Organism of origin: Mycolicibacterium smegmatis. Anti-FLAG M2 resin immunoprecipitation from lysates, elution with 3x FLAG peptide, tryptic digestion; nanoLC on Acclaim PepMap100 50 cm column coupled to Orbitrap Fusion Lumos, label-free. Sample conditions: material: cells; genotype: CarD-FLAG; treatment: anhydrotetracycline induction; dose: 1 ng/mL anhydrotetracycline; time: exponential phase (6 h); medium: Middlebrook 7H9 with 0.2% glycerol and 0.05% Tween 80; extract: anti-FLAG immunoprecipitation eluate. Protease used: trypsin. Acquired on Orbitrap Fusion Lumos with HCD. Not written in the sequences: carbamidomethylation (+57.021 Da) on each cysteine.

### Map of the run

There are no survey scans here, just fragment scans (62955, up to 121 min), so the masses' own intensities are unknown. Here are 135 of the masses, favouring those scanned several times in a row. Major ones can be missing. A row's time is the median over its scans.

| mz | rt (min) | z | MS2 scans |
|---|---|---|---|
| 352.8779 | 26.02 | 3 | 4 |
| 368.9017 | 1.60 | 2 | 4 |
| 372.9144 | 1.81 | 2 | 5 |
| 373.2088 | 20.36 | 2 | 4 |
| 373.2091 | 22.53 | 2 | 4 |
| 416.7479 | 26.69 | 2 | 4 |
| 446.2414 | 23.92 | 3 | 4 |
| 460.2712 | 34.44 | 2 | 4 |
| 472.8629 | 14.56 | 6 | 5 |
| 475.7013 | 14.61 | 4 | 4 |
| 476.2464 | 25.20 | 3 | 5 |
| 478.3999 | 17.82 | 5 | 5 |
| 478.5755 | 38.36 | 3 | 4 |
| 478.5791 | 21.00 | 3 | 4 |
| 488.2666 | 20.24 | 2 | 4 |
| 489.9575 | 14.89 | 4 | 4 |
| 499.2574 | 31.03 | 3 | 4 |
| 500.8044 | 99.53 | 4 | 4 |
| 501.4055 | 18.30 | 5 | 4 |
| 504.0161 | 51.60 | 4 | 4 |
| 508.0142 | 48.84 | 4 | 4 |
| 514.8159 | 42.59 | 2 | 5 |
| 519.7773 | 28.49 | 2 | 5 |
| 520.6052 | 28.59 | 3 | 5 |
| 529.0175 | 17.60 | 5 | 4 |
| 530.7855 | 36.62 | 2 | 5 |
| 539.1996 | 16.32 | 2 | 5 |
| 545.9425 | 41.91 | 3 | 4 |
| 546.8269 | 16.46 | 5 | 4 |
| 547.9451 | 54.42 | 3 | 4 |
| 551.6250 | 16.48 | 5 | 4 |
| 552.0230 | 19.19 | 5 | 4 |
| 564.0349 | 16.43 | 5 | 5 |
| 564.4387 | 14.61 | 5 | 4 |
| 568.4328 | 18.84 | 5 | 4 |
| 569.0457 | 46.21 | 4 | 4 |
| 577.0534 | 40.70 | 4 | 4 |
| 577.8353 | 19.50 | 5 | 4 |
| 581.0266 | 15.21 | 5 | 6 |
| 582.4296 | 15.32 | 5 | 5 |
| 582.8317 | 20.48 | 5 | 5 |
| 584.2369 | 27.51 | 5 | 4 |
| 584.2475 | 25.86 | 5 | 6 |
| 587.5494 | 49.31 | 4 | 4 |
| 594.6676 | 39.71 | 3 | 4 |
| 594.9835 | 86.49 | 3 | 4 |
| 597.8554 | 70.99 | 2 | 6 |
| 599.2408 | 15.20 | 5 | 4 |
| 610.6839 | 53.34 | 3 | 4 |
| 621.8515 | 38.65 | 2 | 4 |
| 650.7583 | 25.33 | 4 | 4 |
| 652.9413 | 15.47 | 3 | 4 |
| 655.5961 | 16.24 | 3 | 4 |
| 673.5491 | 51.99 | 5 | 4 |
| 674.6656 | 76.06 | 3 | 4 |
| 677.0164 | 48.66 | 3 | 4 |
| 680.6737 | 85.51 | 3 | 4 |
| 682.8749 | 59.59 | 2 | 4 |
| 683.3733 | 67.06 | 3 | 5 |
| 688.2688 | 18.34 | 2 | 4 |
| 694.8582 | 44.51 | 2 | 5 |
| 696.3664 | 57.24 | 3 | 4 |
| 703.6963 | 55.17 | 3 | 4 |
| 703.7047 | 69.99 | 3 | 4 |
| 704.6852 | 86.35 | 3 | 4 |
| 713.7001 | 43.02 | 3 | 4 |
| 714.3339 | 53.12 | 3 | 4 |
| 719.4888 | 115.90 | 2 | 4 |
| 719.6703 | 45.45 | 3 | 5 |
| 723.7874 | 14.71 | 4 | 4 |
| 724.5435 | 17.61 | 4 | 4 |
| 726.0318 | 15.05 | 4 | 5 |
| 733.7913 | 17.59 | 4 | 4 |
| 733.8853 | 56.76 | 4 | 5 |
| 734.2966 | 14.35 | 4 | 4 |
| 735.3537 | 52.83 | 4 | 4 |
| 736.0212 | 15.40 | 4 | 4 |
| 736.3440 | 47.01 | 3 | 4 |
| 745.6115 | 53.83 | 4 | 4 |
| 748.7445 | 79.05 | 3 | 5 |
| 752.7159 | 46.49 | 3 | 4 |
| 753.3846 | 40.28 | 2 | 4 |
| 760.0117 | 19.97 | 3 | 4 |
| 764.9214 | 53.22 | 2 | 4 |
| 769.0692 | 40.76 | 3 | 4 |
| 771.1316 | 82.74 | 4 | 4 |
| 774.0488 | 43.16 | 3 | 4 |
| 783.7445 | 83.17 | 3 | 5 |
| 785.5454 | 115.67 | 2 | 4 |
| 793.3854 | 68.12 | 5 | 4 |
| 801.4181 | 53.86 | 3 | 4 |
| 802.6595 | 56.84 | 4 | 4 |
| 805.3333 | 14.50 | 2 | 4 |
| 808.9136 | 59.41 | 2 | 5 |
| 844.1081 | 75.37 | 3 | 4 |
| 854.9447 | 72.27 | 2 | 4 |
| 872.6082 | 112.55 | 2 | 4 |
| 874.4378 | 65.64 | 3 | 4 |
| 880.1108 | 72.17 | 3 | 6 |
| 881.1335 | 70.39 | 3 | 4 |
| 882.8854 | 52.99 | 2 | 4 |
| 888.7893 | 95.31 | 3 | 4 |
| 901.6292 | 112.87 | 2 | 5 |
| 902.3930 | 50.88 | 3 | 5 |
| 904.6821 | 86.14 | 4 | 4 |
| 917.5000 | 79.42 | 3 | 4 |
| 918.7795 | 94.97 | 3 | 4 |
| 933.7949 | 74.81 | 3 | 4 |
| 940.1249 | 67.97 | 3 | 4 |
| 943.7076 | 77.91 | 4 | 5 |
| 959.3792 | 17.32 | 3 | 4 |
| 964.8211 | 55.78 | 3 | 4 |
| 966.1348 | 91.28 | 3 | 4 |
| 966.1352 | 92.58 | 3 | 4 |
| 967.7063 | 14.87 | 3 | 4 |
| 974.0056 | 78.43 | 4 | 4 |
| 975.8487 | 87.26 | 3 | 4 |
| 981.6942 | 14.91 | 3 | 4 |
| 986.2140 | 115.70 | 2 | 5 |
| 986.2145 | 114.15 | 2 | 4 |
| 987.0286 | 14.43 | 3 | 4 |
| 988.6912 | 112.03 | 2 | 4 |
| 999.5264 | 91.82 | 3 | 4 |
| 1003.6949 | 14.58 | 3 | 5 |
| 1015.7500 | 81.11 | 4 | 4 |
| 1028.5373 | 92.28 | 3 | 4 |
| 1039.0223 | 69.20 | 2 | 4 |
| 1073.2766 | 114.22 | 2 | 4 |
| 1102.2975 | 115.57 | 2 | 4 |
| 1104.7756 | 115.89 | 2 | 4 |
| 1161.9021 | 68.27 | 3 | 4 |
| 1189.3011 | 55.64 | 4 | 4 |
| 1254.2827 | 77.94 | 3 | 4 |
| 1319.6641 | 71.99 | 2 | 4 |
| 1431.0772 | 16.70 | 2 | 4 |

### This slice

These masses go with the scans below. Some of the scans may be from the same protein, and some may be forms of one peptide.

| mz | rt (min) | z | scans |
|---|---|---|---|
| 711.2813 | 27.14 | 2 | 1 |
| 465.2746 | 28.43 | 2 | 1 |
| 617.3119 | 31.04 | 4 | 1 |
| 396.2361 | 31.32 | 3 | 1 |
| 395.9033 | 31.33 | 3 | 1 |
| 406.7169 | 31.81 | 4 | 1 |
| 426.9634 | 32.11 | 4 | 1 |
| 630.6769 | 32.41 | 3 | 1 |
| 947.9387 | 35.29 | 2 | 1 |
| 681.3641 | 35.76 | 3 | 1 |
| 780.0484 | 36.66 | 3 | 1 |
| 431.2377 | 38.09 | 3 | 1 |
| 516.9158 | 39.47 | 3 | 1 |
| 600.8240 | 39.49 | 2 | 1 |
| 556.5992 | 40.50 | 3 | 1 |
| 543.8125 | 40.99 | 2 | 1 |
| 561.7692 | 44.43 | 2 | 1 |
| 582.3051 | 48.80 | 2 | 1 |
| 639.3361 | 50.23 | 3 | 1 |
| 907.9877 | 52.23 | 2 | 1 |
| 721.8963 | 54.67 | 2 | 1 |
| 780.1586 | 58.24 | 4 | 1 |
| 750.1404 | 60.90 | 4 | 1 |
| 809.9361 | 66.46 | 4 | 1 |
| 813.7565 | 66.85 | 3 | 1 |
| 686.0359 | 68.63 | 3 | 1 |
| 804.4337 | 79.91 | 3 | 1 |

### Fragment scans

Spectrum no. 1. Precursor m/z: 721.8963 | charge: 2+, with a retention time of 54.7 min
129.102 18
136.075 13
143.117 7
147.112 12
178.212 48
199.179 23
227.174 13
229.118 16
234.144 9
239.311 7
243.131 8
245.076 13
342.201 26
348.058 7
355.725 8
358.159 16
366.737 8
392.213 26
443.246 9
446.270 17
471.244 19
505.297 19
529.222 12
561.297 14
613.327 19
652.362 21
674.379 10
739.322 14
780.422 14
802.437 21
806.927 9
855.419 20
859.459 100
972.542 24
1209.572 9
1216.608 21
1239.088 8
Explained peaks: 446.270 y4, 561.297 y5, 674.379 y6, 802.437 y8, 859.459 y9, 972.542 y10, 1216.608 y12, 227.174 b2, 342.201 b3, 471.244 b4, 199.179 a2, 443.246 a4, 229.118 int(LD), 243.131 int(EL), 245.076 int(DE), 358.159 int(LDE)
Putative peptide: LLDELGGALDATVR
P(correct): 0.99
Source protein: Transcriptional regulator, CdaR, putative (MSMEG_4006, A0QZF4)
Likely also present: LGEDNINVVEGNEQFISASK [z=3] - 147.112 y1, 234.144 y2, 392.213 y4, 505.297 y5, 529.222 b5, 652.362 y6, 780.422 y7, 855.419 b8, 1209.572 y11

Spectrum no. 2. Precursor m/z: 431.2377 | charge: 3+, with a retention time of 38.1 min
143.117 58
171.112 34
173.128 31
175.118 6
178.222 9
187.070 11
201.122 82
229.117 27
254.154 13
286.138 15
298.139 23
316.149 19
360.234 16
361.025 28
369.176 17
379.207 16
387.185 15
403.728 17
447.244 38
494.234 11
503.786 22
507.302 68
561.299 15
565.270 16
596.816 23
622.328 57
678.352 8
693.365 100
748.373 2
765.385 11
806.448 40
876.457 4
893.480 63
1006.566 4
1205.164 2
Explained peaks: 360.234 y3, 507.302 y4, 254.154 y4²⁺, 622.328 y5, 693.365 y6, 806.448 y7, 403.728 y7²⁺, 893.480 y8, 447.244 y8²⁺, 1006.566 y9, 503.786 y9²⁺, 561.299 y10²⁺, 596.816 y11²⁺, 171.112 b2, 286.138 b3, 876.457 y8-NH3, 143.117 a2, 173.128 int(LS-CO), 187.070 int(AD), 201.122 int(LS), 229.117 int(DL), 298.139 int(DLS-H2O), 316.149 int(DLS), 387.185 int(ADLS)
Putative peptide: VADLSLADFGRK
P(correct): 0.99
Source protein: Adenosylhomocysteinase (ahcY, A4ZHR8)

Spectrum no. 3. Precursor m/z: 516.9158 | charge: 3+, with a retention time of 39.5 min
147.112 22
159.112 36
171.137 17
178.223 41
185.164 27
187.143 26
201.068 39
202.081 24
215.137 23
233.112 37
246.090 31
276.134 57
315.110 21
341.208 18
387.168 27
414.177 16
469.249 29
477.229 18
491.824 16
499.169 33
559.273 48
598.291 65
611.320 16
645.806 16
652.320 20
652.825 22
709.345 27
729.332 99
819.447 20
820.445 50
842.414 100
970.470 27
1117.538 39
Explained peaks: 147.112 y1, 469.249 y4, 598.291 y5, 729.332 y6, 842.414 y7, 970.470 y8, 1117.538 y9, 559.273 y9²⁺, 652.320 y11²⁺, 709.345 y12²⁺, 246.090 b2, 477.229 y8-NH3²⁺, 315.110 b3-H2O, 414.177 b4-H2O, 202.081 int(NS), 276.134 int(FQ), 652.825 y11²⁺+i
Putative peptide: MNSVFQIMEGHQK
P(correct): 0.99
Source protein: Rmt2 (rmt2, Q2YHI2)

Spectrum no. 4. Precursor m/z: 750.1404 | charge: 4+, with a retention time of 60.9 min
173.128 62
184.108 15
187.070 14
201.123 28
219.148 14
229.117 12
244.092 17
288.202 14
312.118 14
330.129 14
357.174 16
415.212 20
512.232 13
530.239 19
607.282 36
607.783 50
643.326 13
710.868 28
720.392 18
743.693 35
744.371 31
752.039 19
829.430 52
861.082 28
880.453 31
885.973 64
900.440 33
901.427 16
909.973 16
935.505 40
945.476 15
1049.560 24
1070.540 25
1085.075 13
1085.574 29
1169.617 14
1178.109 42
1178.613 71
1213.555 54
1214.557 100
Explained peaks: 415.212 y3, 744.371 y6, 1085.574 y9, 829.430 y15²⁺, 885.973 y16²⁺, 935.505 y17²⁺, 1049.560 y19²⁺, 1085.075 y20²⁺, 201.123 b2, 530.239 b5, 643.326 b6, 900.440 b9, 1178.109 b23²⁺, 512.232 b5-H2O, 1169.617 b23-NH3²⁺, 173.128 a2, 187.070 int(GE), 229.117 int(VE), 312.118 int(EEA-H2O), 330.129 int(EEA), 1178.613 b23²⁺+i
Putative peptide: TVEEAIGEADIVITATGNKDIITLDHMK
P(correct): 0.90
Source protein: Adenosylhomocysteinase (ahcY, A4ZHR8)

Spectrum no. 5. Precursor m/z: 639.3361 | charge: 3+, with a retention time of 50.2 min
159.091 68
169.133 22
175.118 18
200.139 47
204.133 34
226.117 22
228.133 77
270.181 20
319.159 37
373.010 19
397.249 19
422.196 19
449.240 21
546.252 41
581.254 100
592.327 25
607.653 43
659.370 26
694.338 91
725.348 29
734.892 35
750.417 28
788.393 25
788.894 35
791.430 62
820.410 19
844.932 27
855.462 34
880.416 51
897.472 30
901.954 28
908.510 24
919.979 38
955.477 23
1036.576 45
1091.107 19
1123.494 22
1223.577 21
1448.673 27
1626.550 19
Explained peaks: 204.133 y2, 319.159 y3, 581.254 y5, 694.338 y6, 880.416 y7, 1123.494 y9, 788.393 y13²⁺, 844.932 y14²⁺, 901.954 y15²⁺, 228.133 b2, 397.249 b7²⁺, 908.510 b8, 1036.576 b9, 659.370 b11-H2O²⁺, 200.139 a2, 226.117 int(PQ), 159.091 imm W, 788.894 y13²⁺+i
Putative peptide: INIKPQVDQWIFDDGK
P(correct): 0.99
Source protein: Adenosylhomocysteinase (ahcY, A4ZHR8)

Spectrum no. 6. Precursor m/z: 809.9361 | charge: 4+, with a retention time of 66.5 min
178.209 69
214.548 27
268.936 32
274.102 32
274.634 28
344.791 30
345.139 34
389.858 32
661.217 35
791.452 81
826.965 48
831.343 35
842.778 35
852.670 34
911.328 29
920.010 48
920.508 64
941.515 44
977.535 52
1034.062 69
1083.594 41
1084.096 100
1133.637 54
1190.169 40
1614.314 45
Explained peaks: 791.452 y14²⁺, 826.965 y15²⁺, 920.010 y16²⁺, 977.535 y17²⁺, 1034.062 y18²⁺, 1083.594 y19²⁺, 274.102 b3, 345.139 b4, 920.508 y16²⁺+i, 1084.096 y19²⁺+i
Putative peptide: ASDAASLDGALVVLDWAPHRPNGPLPNLLTR
P(correct): 0.90
Source protein: Transcriptional regulator, CdaR, putative (MSMEG_4006, A0QZF4)

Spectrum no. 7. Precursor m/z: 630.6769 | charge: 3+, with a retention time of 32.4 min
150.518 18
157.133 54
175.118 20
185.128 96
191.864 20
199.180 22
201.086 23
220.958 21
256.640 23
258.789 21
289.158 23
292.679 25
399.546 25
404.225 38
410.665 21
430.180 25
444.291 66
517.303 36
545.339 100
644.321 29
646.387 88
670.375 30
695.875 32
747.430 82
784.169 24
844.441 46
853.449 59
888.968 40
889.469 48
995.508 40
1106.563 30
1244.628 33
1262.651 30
Explained peaks: 175.118 y1, 444.291 y4, 545.339 y5, 646.387 y6, 747.430 y7, 1106.563 y10, 1262.651 y12, 695.875 y13²⁺, 853.449 y16²⁺, 888.968 y17²⁺, 185.128 b2, 1244.628 b12, 844.441 y16-H2O²⁺, 157.133 a2, 201.086 int(AE), 889.469 y17²⁺+i
Putative peptide: IAESVKGVTEETTTGVLR
P(correct): 0.99
Source protein: Adenosylhomocysteinase (ahcY, A4ZHR8)

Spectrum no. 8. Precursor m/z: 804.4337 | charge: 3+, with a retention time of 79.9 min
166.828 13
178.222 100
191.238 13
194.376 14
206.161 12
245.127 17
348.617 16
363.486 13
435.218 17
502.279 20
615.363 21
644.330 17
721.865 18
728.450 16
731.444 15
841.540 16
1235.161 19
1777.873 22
Explained peaks: 502.279 y4, 615.363 y5, 728.450 y6, 841.540 y7, 644.330 b6
Putative peptide: RDSALTPEETELVELLIPVMR
P(correct): 0.90
Source protein: Transcriptional regulator, CdaR, putative (MSMEG_4006, A0QZF4)

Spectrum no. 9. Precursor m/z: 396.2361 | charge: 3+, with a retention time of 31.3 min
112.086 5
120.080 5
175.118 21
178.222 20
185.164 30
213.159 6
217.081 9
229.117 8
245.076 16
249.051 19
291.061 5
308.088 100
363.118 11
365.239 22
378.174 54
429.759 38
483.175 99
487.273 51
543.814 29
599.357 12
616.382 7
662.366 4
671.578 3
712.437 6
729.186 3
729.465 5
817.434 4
Explained peaks: 175.118 y1, 616.382 y5, 729.465 y6, 365.239 y6²⁺, 429.759 y7²⁺, 487.273 y8²⁺, 213.159 b2, 599.357 y5-NH3, 712.437 y6-NH3, 185.164 a2, 112.086 imm R-NH3
Putative peptide: LVDEIATRLR isolated at M+1
P(correct): 0.98
Source protein: Conserved hypothetical alanine and leucine rich protein (MSMEI_2942, I7G876)

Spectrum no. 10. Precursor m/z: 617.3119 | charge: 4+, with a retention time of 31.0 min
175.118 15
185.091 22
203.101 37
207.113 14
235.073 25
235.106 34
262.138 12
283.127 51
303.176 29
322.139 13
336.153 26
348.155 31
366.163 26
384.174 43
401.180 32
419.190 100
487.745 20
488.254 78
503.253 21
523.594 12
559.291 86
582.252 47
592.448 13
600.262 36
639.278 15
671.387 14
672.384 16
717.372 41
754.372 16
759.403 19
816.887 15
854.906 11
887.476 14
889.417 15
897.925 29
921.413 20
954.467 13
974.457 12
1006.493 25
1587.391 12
Explained peaks: 175.118 y1, 303.176 y3, 488.254 y5, 559.291 y6, 759.403 y8, 816.887 y17²⁺, 671.387 b6, 1006.493 b9, 754.372 b14²⁺, 503.253 b14³⁺, 897.925 b17²⁺, 954.467 b18²⁺, 889.417 b17-NH3²⁺
Putative peptide: KVLICGYGDVGKGCAESLAGQGAR
P(correct): 0.90
Source protein: Adenosylhomocysteinase (ahcY, A4ZHR8)

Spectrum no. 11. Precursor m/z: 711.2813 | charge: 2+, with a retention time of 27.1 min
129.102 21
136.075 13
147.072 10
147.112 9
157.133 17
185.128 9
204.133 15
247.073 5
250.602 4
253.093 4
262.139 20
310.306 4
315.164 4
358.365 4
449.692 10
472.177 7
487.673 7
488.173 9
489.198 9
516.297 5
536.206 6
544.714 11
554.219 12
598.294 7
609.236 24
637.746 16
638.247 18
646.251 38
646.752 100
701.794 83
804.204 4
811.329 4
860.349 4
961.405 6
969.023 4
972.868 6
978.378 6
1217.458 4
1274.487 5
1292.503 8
Explained peaks: none
Putative peptide: unknown

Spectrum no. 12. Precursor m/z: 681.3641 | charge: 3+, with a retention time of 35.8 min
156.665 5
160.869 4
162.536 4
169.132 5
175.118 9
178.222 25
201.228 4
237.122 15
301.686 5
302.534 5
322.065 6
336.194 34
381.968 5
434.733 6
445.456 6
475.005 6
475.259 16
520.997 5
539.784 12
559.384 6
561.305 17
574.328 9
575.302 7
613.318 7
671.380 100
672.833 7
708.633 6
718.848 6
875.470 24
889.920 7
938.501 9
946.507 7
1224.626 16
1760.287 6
Explained peaks: 175.118 y1, 475.259 y5, 574.328 y6, 671.380 y7, 336.194 y7²⁺, 875.470 y9, 946.507 y10, 938.501 b9, 1224.626 b13, 539.784 b11-H2O²⁺, 575.302 b12-H2O²⁺
Putative peptide: LLDRPTNGAGTAGFPVVSGGR
P(correct): 0.90
Source protein: Transcriptional regulator, CdaR, putative (MSMEG_4006, A0QZF4)

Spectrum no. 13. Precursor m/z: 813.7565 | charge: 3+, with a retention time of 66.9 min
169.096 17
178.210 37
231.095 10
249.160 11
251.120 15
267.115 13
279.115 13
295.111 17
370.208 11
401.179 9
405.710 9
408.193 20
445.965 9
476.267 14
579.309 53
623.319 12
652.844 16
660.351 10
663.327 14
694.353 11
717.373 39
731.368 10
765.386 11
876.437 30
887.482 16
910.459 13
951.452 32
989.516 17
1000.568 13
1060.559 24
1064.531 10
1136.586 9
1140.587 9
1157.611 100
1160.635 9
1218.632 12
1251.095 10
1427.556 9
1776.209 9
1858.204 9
Explained peaks: 663.327 y6, 876.437 y8, 989.516 y9, 1060.559 y10, 1157.611 y11, 579.309 y11²⁺, 652.844 y12²⁺, 623.319 b5, 694.353 b6, 765.386 b7, 951.452 b9, 1064.531 b10, 1140.587 y11-NH3, 249.160 a2, 169.096 int(PA)
Putative peptide: LYQFAAAGELAFPAINVNDSVTK
P(correct): 0.99
Source protein: Adenosylhomocysteinase (ahcY, A4ZHR8)
Likely also present: M[Oxidation]FLSMLGIGPSKTEV [z=2] - 295.111 b2, 408.193 b3, 476.267 y4, 660.351 y6, 717.373 y7, 887.482 y9, 1000.568 y10, 1218.632 y12

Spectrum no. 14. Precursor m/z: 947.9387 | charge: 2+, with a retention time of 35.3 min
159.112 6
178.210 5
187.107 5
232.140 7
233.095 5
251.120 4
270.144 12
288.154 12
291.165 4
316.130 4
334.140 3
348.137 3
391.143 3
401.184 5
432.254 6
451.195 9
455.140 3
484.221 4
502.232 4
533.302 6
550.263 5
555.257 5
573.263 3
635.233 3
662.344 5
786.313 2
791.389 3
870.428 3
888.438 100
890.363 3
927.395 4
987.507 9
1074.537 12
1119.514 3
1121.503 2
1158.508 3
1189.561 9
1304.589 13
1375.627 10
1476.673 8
Explained peaks: 232.140 y2, 432.254 y4, 533.302 y5, 662.344 y6, 791.389 y7, 888.438 y8, 987.507 y9, 1074.537 y10, 1189.561 y11, 1304.589 y12, 1375.627 y13, 1476.673 y14, 187.107 b2, 288.154 b3, 870.428 y8-H2O, 270.144 b3-H2O, 401.184 b4-H2O, 502.232 b5-H2O, 573.263 b6-H2O, 159.112 a2, 233.095 int(TM), 316.130 int(TMT-H2O), 334.140 int(TMT)
Putative peptide: SVTMTADDSVPEETSIGR
P(correct): 0.99
Source protein: Rmt2 (rmt2, Q2YHI2)

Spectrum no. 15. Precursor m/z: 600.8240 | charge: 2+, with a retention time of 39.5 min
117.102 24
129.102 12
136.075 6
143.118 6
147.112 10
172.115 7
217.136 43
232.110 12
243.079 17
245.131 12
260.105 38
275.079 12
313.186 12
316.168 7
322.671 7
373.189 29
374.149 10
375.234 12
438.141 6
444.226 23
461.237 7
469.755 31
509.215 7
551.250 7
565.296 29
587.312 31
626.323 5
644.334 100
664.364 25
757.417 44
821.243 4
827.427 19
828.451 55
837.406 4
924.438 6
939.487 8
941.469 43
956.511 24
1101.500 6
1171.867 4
Explained peaks: 375.234 y3, 587.312 y5, 644.334 y6, 322.671 y6²⁺, 757.417 y7, 828.451 y8, 956.511 y9, 245.131 b2, 373.189 b3, 444.226 b4, 939.487 b9, 626.323 y6-H2O, 469.755 y9-H2O²⁺, 217.136 a2, 313.186 int(LQA)
Putative peptide: MLQALGPDLSR
P(correct): 0.99
Source protein: Rmt2 (rmt2, Q2YHI2)

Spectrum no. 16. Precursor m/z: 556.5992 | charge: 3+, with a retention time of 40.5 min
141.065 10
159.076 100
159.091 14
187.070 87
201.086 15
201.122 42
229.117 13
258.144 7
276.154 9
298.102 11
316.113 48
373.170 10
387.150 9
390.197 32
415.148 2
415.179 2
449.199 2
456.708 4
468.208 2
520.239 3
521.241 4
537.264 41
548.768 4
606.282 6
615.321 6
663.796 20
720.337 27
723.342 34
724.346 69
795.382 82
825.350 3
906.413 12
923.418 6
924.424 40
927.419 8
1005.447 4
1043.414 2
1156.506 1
Explained peaks: 615.321 y5, 456.708 y7²⁺, 548.768 y9²⁺, 606.282 y10²⁺, 663.796 y11²⁺, 720.337 y12²⁺, 229.117 b2, 201.122 a2
Putative peptide: DLIDDLAHCPAYHK
P(correct): 0.90
Source protein: Hydrolase, alpha/beta fold family protein, putative (MSMEG_1655, A0QSZ4)

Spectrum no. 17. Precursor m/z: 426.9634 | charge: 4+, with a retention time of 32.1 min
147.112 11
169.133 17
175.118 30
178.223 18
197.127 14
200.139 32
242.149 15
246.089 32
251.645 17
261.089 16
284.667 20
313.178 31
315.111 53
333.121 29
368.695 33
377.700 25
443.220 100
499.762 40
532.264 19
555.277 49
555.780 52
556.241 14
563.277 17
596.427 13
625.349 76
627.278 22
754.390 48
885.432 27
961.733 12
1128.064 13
Against scan 3, this peptide measures about 156.10 Da heavier. The peaks in common include that scan's b2. Shifted by that mass: that scan's y4 to 625.349 (y5 here), y5 to 754.390 (y6 here), y6 to 885.432 (y7 here).
Explained peaks: 175.118 y1, 284.667 y4²⁺, 625.349 y5, 313.178 y5²⁺, 754.390 y6, 377.700 y6²⁺, 885.432 y7, 443.220 y7²⁺, 499.762 y8²⁺, 246.089 b2, 333.121 b3, 368.695 y6-H2O²⁺, 555.277 y9-NH3²⁺, 315.111 b3-H2O, 242.149 int(QI), 261.089 int(ME), 555.780 y9-NH3²⁺+i
Putative peptide: MNSVFQIMEGHQKR
P(correct): 0.99
Source protein: Rmt2 (rmt2, Q2YHI2)

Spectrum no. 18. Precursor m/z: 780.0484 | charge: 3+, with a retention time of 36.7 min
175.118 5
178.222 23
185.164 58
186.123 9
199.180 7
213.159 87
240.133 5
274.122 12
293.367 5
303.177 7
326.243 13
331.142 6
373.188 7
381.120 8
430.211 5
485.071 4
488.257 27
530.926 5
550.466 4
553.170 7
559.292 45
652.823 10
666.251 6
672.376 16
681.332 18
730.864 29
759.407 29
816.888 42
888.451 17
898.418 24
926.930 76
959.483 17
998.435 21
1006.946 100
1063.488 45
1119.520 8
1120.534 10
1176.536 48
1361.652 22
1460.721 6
Relative to scan 10, this peptide measures about 128.10 Da lighter. The peaks in common include that scan's y1, y3, y5, y6, y8 and y17²⁺.
Explained peaks: 175.118 y1, 303.177 y3, 488.257 y5, 559.292 y6, 672.376 y7, 759.407 y8, 888.451 y9, 959.483 y10, 1119.520 y11, 1176.536 y12, 652.823 y13²⁺, 1361.652 y14, 681.332 y14²⁺, 1460.721 y15, 730.864 y15²⁺, 816.888 y17²⁺, 898.418 y18²⁺, 926.930 y19²⁺, 1006.946 y20²⁺, 1063.488 y21²⁺, 213.159 b2, 326.243 b3, 998.435 y20-NH3²⁺, 185.164 a2, 186.123 int(GK), 274.122 int(IC), 331.142 int(ICG), 381.120 int(CGY)
Putative peptide: VLICGYGDVGKGCAESLAGQGAR
P(correct): 0.99
Source protein: Adenosylhomocysteinase (ahcY, A4ZHR8)

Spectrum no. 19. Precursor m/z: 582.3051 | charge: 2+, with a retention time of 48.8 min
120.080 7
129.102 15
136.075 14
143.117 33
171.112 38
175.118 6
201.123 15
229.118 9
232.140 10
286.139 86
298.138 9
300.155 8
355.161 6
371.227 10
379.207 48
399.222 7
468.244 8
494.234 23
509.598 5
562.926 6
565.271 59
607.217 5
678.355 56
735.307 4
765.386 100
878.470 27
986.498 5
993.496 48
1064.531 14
Relative to scan 2, this peptide measures about 128.10 Da lighter. The peaks in common include scan 2's b2 and b3. Moved by the same mass: scan 2's y3 to 232.140 (y2 here), y4 to 379.207 (y3 here), y5 to 494.234 (y4 here), y6 to 565.271 (y5 here), y7 to 678.355 (y6 here).
Explained peaks: 175.118 y1, 232.140 y2, 379.207 y3, 494.234 y4, 565.271 y5, 678.355 y6, 765.386 y7, 878.470 y8, 993.496 y9, 1064.531 y10, 171.112 b2, 286.139 b3, 399.222 b4, 468.244 b5-H2O, 143.117 a2, 371.227 a4, 201.123 int(LS), 229.118 int(DL), 300.155 int(ADL), 120.080 imm F
Putative peptide: VADLSLADFGR
P(correct): 0.99
Source protein: Adenosylhomocysteinase (ahcY, A4ZHR8)

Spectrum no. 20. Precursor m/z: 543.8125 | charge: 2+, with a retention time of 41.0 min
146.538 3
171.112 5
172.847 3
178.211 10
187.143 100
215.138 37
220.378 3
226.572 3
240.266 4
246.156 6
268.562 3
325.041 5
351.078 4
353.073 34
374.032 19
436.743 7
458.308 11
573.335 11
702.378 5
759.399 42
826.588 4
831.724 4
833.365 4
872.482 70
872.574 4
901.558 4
Explained peaks: 246.156 y2, 458.308 y4, 573.335 y5, 702.378 y6, 759.399 y7, 872.482 y8, 436.743 y8²⁺, 215.138 b2, 187.143 a2, 171.112 int(LG)
Putative peptide: TILGEDLVAR
P(correct): 0.99
Source protein: Transcriptional regulator, CdaR, putative (MSMEG_4006, A0QZF4)

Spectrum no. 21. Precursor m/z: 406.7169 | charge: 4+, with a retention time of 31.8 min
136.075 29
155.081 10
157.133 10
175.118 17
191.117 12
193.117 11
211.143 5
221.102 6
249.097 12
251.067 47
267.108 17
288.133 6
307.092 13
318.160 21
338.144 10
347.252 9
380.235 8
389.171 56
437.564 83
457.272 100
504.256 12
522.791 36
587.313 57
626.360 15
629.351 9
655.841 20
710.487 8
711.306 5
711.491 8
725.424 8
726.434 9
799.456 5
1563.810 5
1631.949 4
Explained peaks: 175.118 y1, 380.235 y6²⁺, 457.272 y8²⁺, 522.791 y9²⁺, 587.313 y10²⁺, 655.841 y11²⁺, 437.564 y11³⁺, 504.256 y13³⁺, 711.306 b6, 629.351 y5-NH3, 799.456 y7-NH3, 157.133 a2, 155.081 int(PG), 249.097 int(EH-H2O), 267.108 int(EH), 338.144 int(AEH)
Putative peptide: LAEHEMPGLMALRR
P(correct): 0.99
Source protein: Adenosylhomocysteinase (ahcY, A4ZHR8)

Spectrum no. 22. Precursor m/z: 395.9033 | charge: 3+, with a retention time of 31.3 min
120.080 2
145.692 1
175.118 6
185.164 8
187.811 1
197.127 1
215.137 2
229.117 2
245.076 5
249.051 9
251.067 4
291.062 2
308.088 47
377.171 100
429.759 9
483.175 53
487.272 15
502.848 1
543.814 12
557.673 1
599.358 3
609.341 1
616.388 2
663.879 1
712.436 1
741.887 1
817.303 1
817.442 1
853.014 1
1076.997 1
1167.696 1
Explained peaks: 175.118 y1, 616.388 y5, 429.759 y7²⁺, 487.272 y8²⁺, 599.358 y5-NH3, 712.436 y6-NH3, 185.164 a2
Putative peptide: LVDEIATRLR
P(correct): 0.90
Source protein: Conserved hypothetical alanine and leucine rich protein (MSMEI_2942, I7G876)

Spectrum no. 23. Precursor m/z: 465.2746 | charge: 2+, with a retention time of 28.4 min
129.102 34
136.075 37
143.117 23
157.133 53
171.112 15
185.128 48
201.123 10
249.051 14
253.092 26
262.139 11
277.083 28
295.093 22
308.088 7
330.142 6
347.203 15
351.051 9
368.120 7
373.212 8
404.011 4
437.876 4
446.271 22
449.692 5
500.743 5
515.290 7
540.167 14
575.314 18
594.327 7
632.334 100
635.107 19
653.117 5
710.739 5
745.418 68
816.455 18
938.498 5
Explained peaks: 347.203 y3, 446.271 y4, 575.314 y5, 632.334 y6, 745.418 y7, 373.212 y7²⁺, 816.455 y8, 185.128 b2, 157.133 a2, 143.117 int(IG-CO), 171.112 int(IG)
Putative peptide: LAIGEVATR
P(correct): 0.99
Source protein: Integral membrane protein (MSMEG_5066, A0R2C8)

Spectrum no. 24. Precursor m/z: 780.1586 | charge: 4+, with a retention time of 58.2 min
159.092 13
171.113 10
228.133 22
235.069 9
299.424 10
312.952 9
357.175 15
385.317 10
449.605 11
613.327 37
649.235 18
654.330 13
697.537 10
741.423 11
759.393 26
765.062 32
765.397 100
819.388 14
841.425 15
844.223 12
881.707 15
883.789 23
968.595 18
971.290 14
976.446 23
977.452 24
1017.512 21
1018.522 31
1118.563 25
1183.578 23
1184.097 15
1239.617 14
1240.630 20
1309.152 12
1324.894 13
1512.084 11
Explained peaks: 819.388 y7, 1017.512 y18²⁺, 1118.563 y20²⁺, 1239.617 y22²⁺, 228.133 b2, 357.175 b3, 159.092 imm W
Putative peptide: LNELGLIETTPGRPLVHELTDAGWAVCR
P(correct): 0.60
Close rivals: another sequence or form (0.40)
Source protein: Uncharacterized protein (MSMEI_3513, I7GA10), if the peptide is right

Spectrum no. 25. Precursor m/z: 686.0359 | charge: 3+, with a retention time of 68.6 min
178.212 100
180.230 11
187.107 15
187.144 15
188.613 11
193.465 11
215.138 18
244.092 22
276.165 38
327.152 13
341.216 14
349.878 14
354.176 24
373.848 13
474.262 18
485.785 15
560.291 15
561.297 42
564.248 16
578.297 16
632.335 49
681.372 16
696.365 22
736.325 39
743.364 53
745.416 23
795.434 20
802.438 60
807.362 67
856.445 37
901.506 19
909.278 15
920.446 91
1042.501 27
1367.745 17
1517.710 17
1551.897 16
Explained peaks: 276.165 y2, 561.297 y5, 632.335 y6, 745.416 y7, 802.438 y8, 901.506 y9, 215.138 b2, 1042.501 b10, 187.144 a2, 341.216 int(VGIA)
Putative peptide: TLDDELVAQGIVGIAGIDTR
P(correct): 0.90
Source protein: Carbamoyl phosphate synthase small chain (carA, I7G8A7)
Likely also present: QTPQQIVDQVLAM[Oxidation]DEGLR [z=3] - 474.262 y4, 696.365 b6, 736.325 y6, 795.434 b7, 807.362 y7, 920.446 y8

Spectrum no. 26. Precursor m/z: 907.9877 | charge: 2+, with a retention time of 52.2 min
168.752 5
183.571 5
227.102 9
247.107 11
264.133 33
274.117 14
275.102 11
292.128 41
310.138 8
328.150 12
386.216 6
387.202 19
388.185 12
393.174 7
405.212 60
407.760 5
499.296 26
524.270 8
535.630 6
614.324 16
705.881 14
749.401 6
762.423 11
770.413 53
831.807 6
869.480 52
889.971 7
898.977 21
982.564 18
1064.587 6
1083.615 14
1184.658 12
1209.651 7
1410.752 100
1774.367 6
Explained peaks: 386.216 y3, 499.296 y4, 614.324 y5, 770.413 y7, 869.480 y8, 982.564 y9, 1083.615 y10, 1184.658 y11, 1410.752 y13, 705.881 y13²⁺, 762.423 y14²⁺, 292.128 b2, 405.212 b3, 274.117 b2-H2O, 275.102 b2-NH3, 387.202 b3-H2O, 388.185 b3-NH3, 264.133 a2, 898.977 prec-H2O²⁺, 227.102 int(PE), 310.138 int(PET-H2O), 328.150 int(PET)
Putative peptide: QYLPETTIVGVDINPR
P(correct): 0.99
Source protein: Rmt2 (rmt2, Q2YHI2)

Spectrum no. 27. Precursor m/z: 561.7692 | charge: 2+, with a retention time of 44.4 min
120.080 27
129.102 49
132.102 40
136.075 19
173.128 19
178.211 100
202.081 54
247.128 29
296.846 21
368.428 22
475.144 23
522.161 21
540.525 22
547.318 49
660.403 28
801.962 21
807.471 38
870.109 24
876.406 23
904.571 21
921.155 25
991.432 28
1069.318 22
Explained peaks: none
Putative peptide: unknown

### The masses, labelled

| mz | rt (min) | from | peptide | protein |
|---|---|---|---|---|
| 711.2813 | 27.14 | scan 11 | unknown | - |
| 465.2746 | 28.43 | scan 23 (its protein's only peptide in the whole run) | LAIGEVATR | Integral membrane protein (A0R2C8) (rests on one peptide) |
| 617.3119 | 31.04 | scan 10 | KVLICGYGDVGKGCAESLAGQGAR | ahcY |
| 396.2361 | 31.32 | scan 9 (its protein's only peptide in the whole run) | LVDEIATRLR isolated at M+1 | Conserved hypothetical alanine and leucine rich protein (I7G876) (rests on one peptide) |
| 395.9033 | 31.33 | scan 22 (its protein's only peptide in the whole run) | LVDEIATRLR | Conserved hypothetical alanine and leucine rich protein (I7G876) (rests on one peptide) |
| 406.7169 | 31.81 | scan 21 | LAEHEMPGLMALRR | ahcY |
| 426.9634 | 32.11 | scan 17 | MNSVFQIMEGHQKR | rmt2 |
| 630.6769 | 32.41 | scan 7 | IAESVKGVTEETTTGVLR | ahcY |
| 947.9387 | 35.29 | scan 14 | SVTMTADDSVPEETSIGR | rmt2 |
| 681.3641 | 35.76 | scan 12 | LLDRPTNGAGTAGFPVVSGGR | Transcriptional regulator, CdaR, putative (A0QZF4) |
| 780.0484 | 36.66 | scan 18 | VLICGYGDVGKGCAESLAGQGAR | ahcY |
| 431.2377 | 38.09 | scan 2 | VADLSLADFGRK | ahcY |
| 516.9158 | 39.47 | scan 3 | MNSVFQIMEGHQK | rmt2 |
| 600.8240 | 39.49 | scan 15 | MLQALGPDLSR | rmt2 |
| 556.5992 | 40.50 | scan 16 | DLIDDLAHCPAYHK | Hydrolase, alpha/beta fold family protein, putative (A0QSZ4) |
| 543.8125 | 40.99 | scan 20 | TILGEDLVAR | Transcriptional regulator, CdaR, putative (A0QZF4) |
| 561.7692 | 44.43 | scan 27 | unknown | - |
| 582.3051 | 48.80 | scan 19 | VADLSLADFGR | ahcY |
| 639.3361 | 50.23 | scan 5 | INIKPQVDQWIFDDGK | ahcY |
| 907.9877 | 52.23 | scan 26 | QYLPETTIVGVDINPR | rmt2 |
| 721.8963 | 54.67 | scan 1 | LLDELGGALDATVR | Transcriptional regulator, CdaR, putative (A0QZF4) |
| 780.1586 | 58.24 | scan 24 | LNELGLIETTPGRPLVHELTDAGWAVCR (uncertain) | Uncharacterized protein (I7GA10), if the peptide is right |
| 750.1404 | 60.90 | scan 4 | TVEEAIGEADIVITATGNKDIITLDHMK | ahcY |
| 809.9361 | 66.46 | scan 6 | ASDAASLDGALVVLDWAPHRPNGPLPNLLTR | Transcriptional regulator, CdaR, putative (A0QZF4) |
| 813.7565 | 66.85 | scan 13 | LYQFAAAGELAFPAINVNDSVTK | ahcY |
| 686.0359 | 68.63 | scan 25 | TLDDELVAQGIVGIAGIDTR | carA |
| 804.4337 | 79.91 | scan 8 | RDSALTPEETELVELLIPVMR | Transcriptional regulator, CdaR, putative (A0QZF4) |

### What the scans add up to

- Scans 1, 6, 8, 12 and 20: 5 peptides of Transcriptional regulator, CdaR, putative (MSMEG_4006, A0QZF4). These scans cover residues 49-79, 165-199, 207-227 and 250-259 of its 492 residues.
- Scans 2, 4, 5, 7, 10, 13, 18, 19 and 21: 9 peptides of Adenosylhomocysteinase (ahcY, A4ZHR8). These scans cover residues 16-27, 31-44, 199-239, 268-291, 314-341 and 372-387 of its 485 residues.
- Scans 3, 14, 15, 17 and 26: 5 peptides of Rmt2 (rmt2, Q2YHI2). These scans cover residues 59-87, 131-146 and 249-262 of its 302 residues.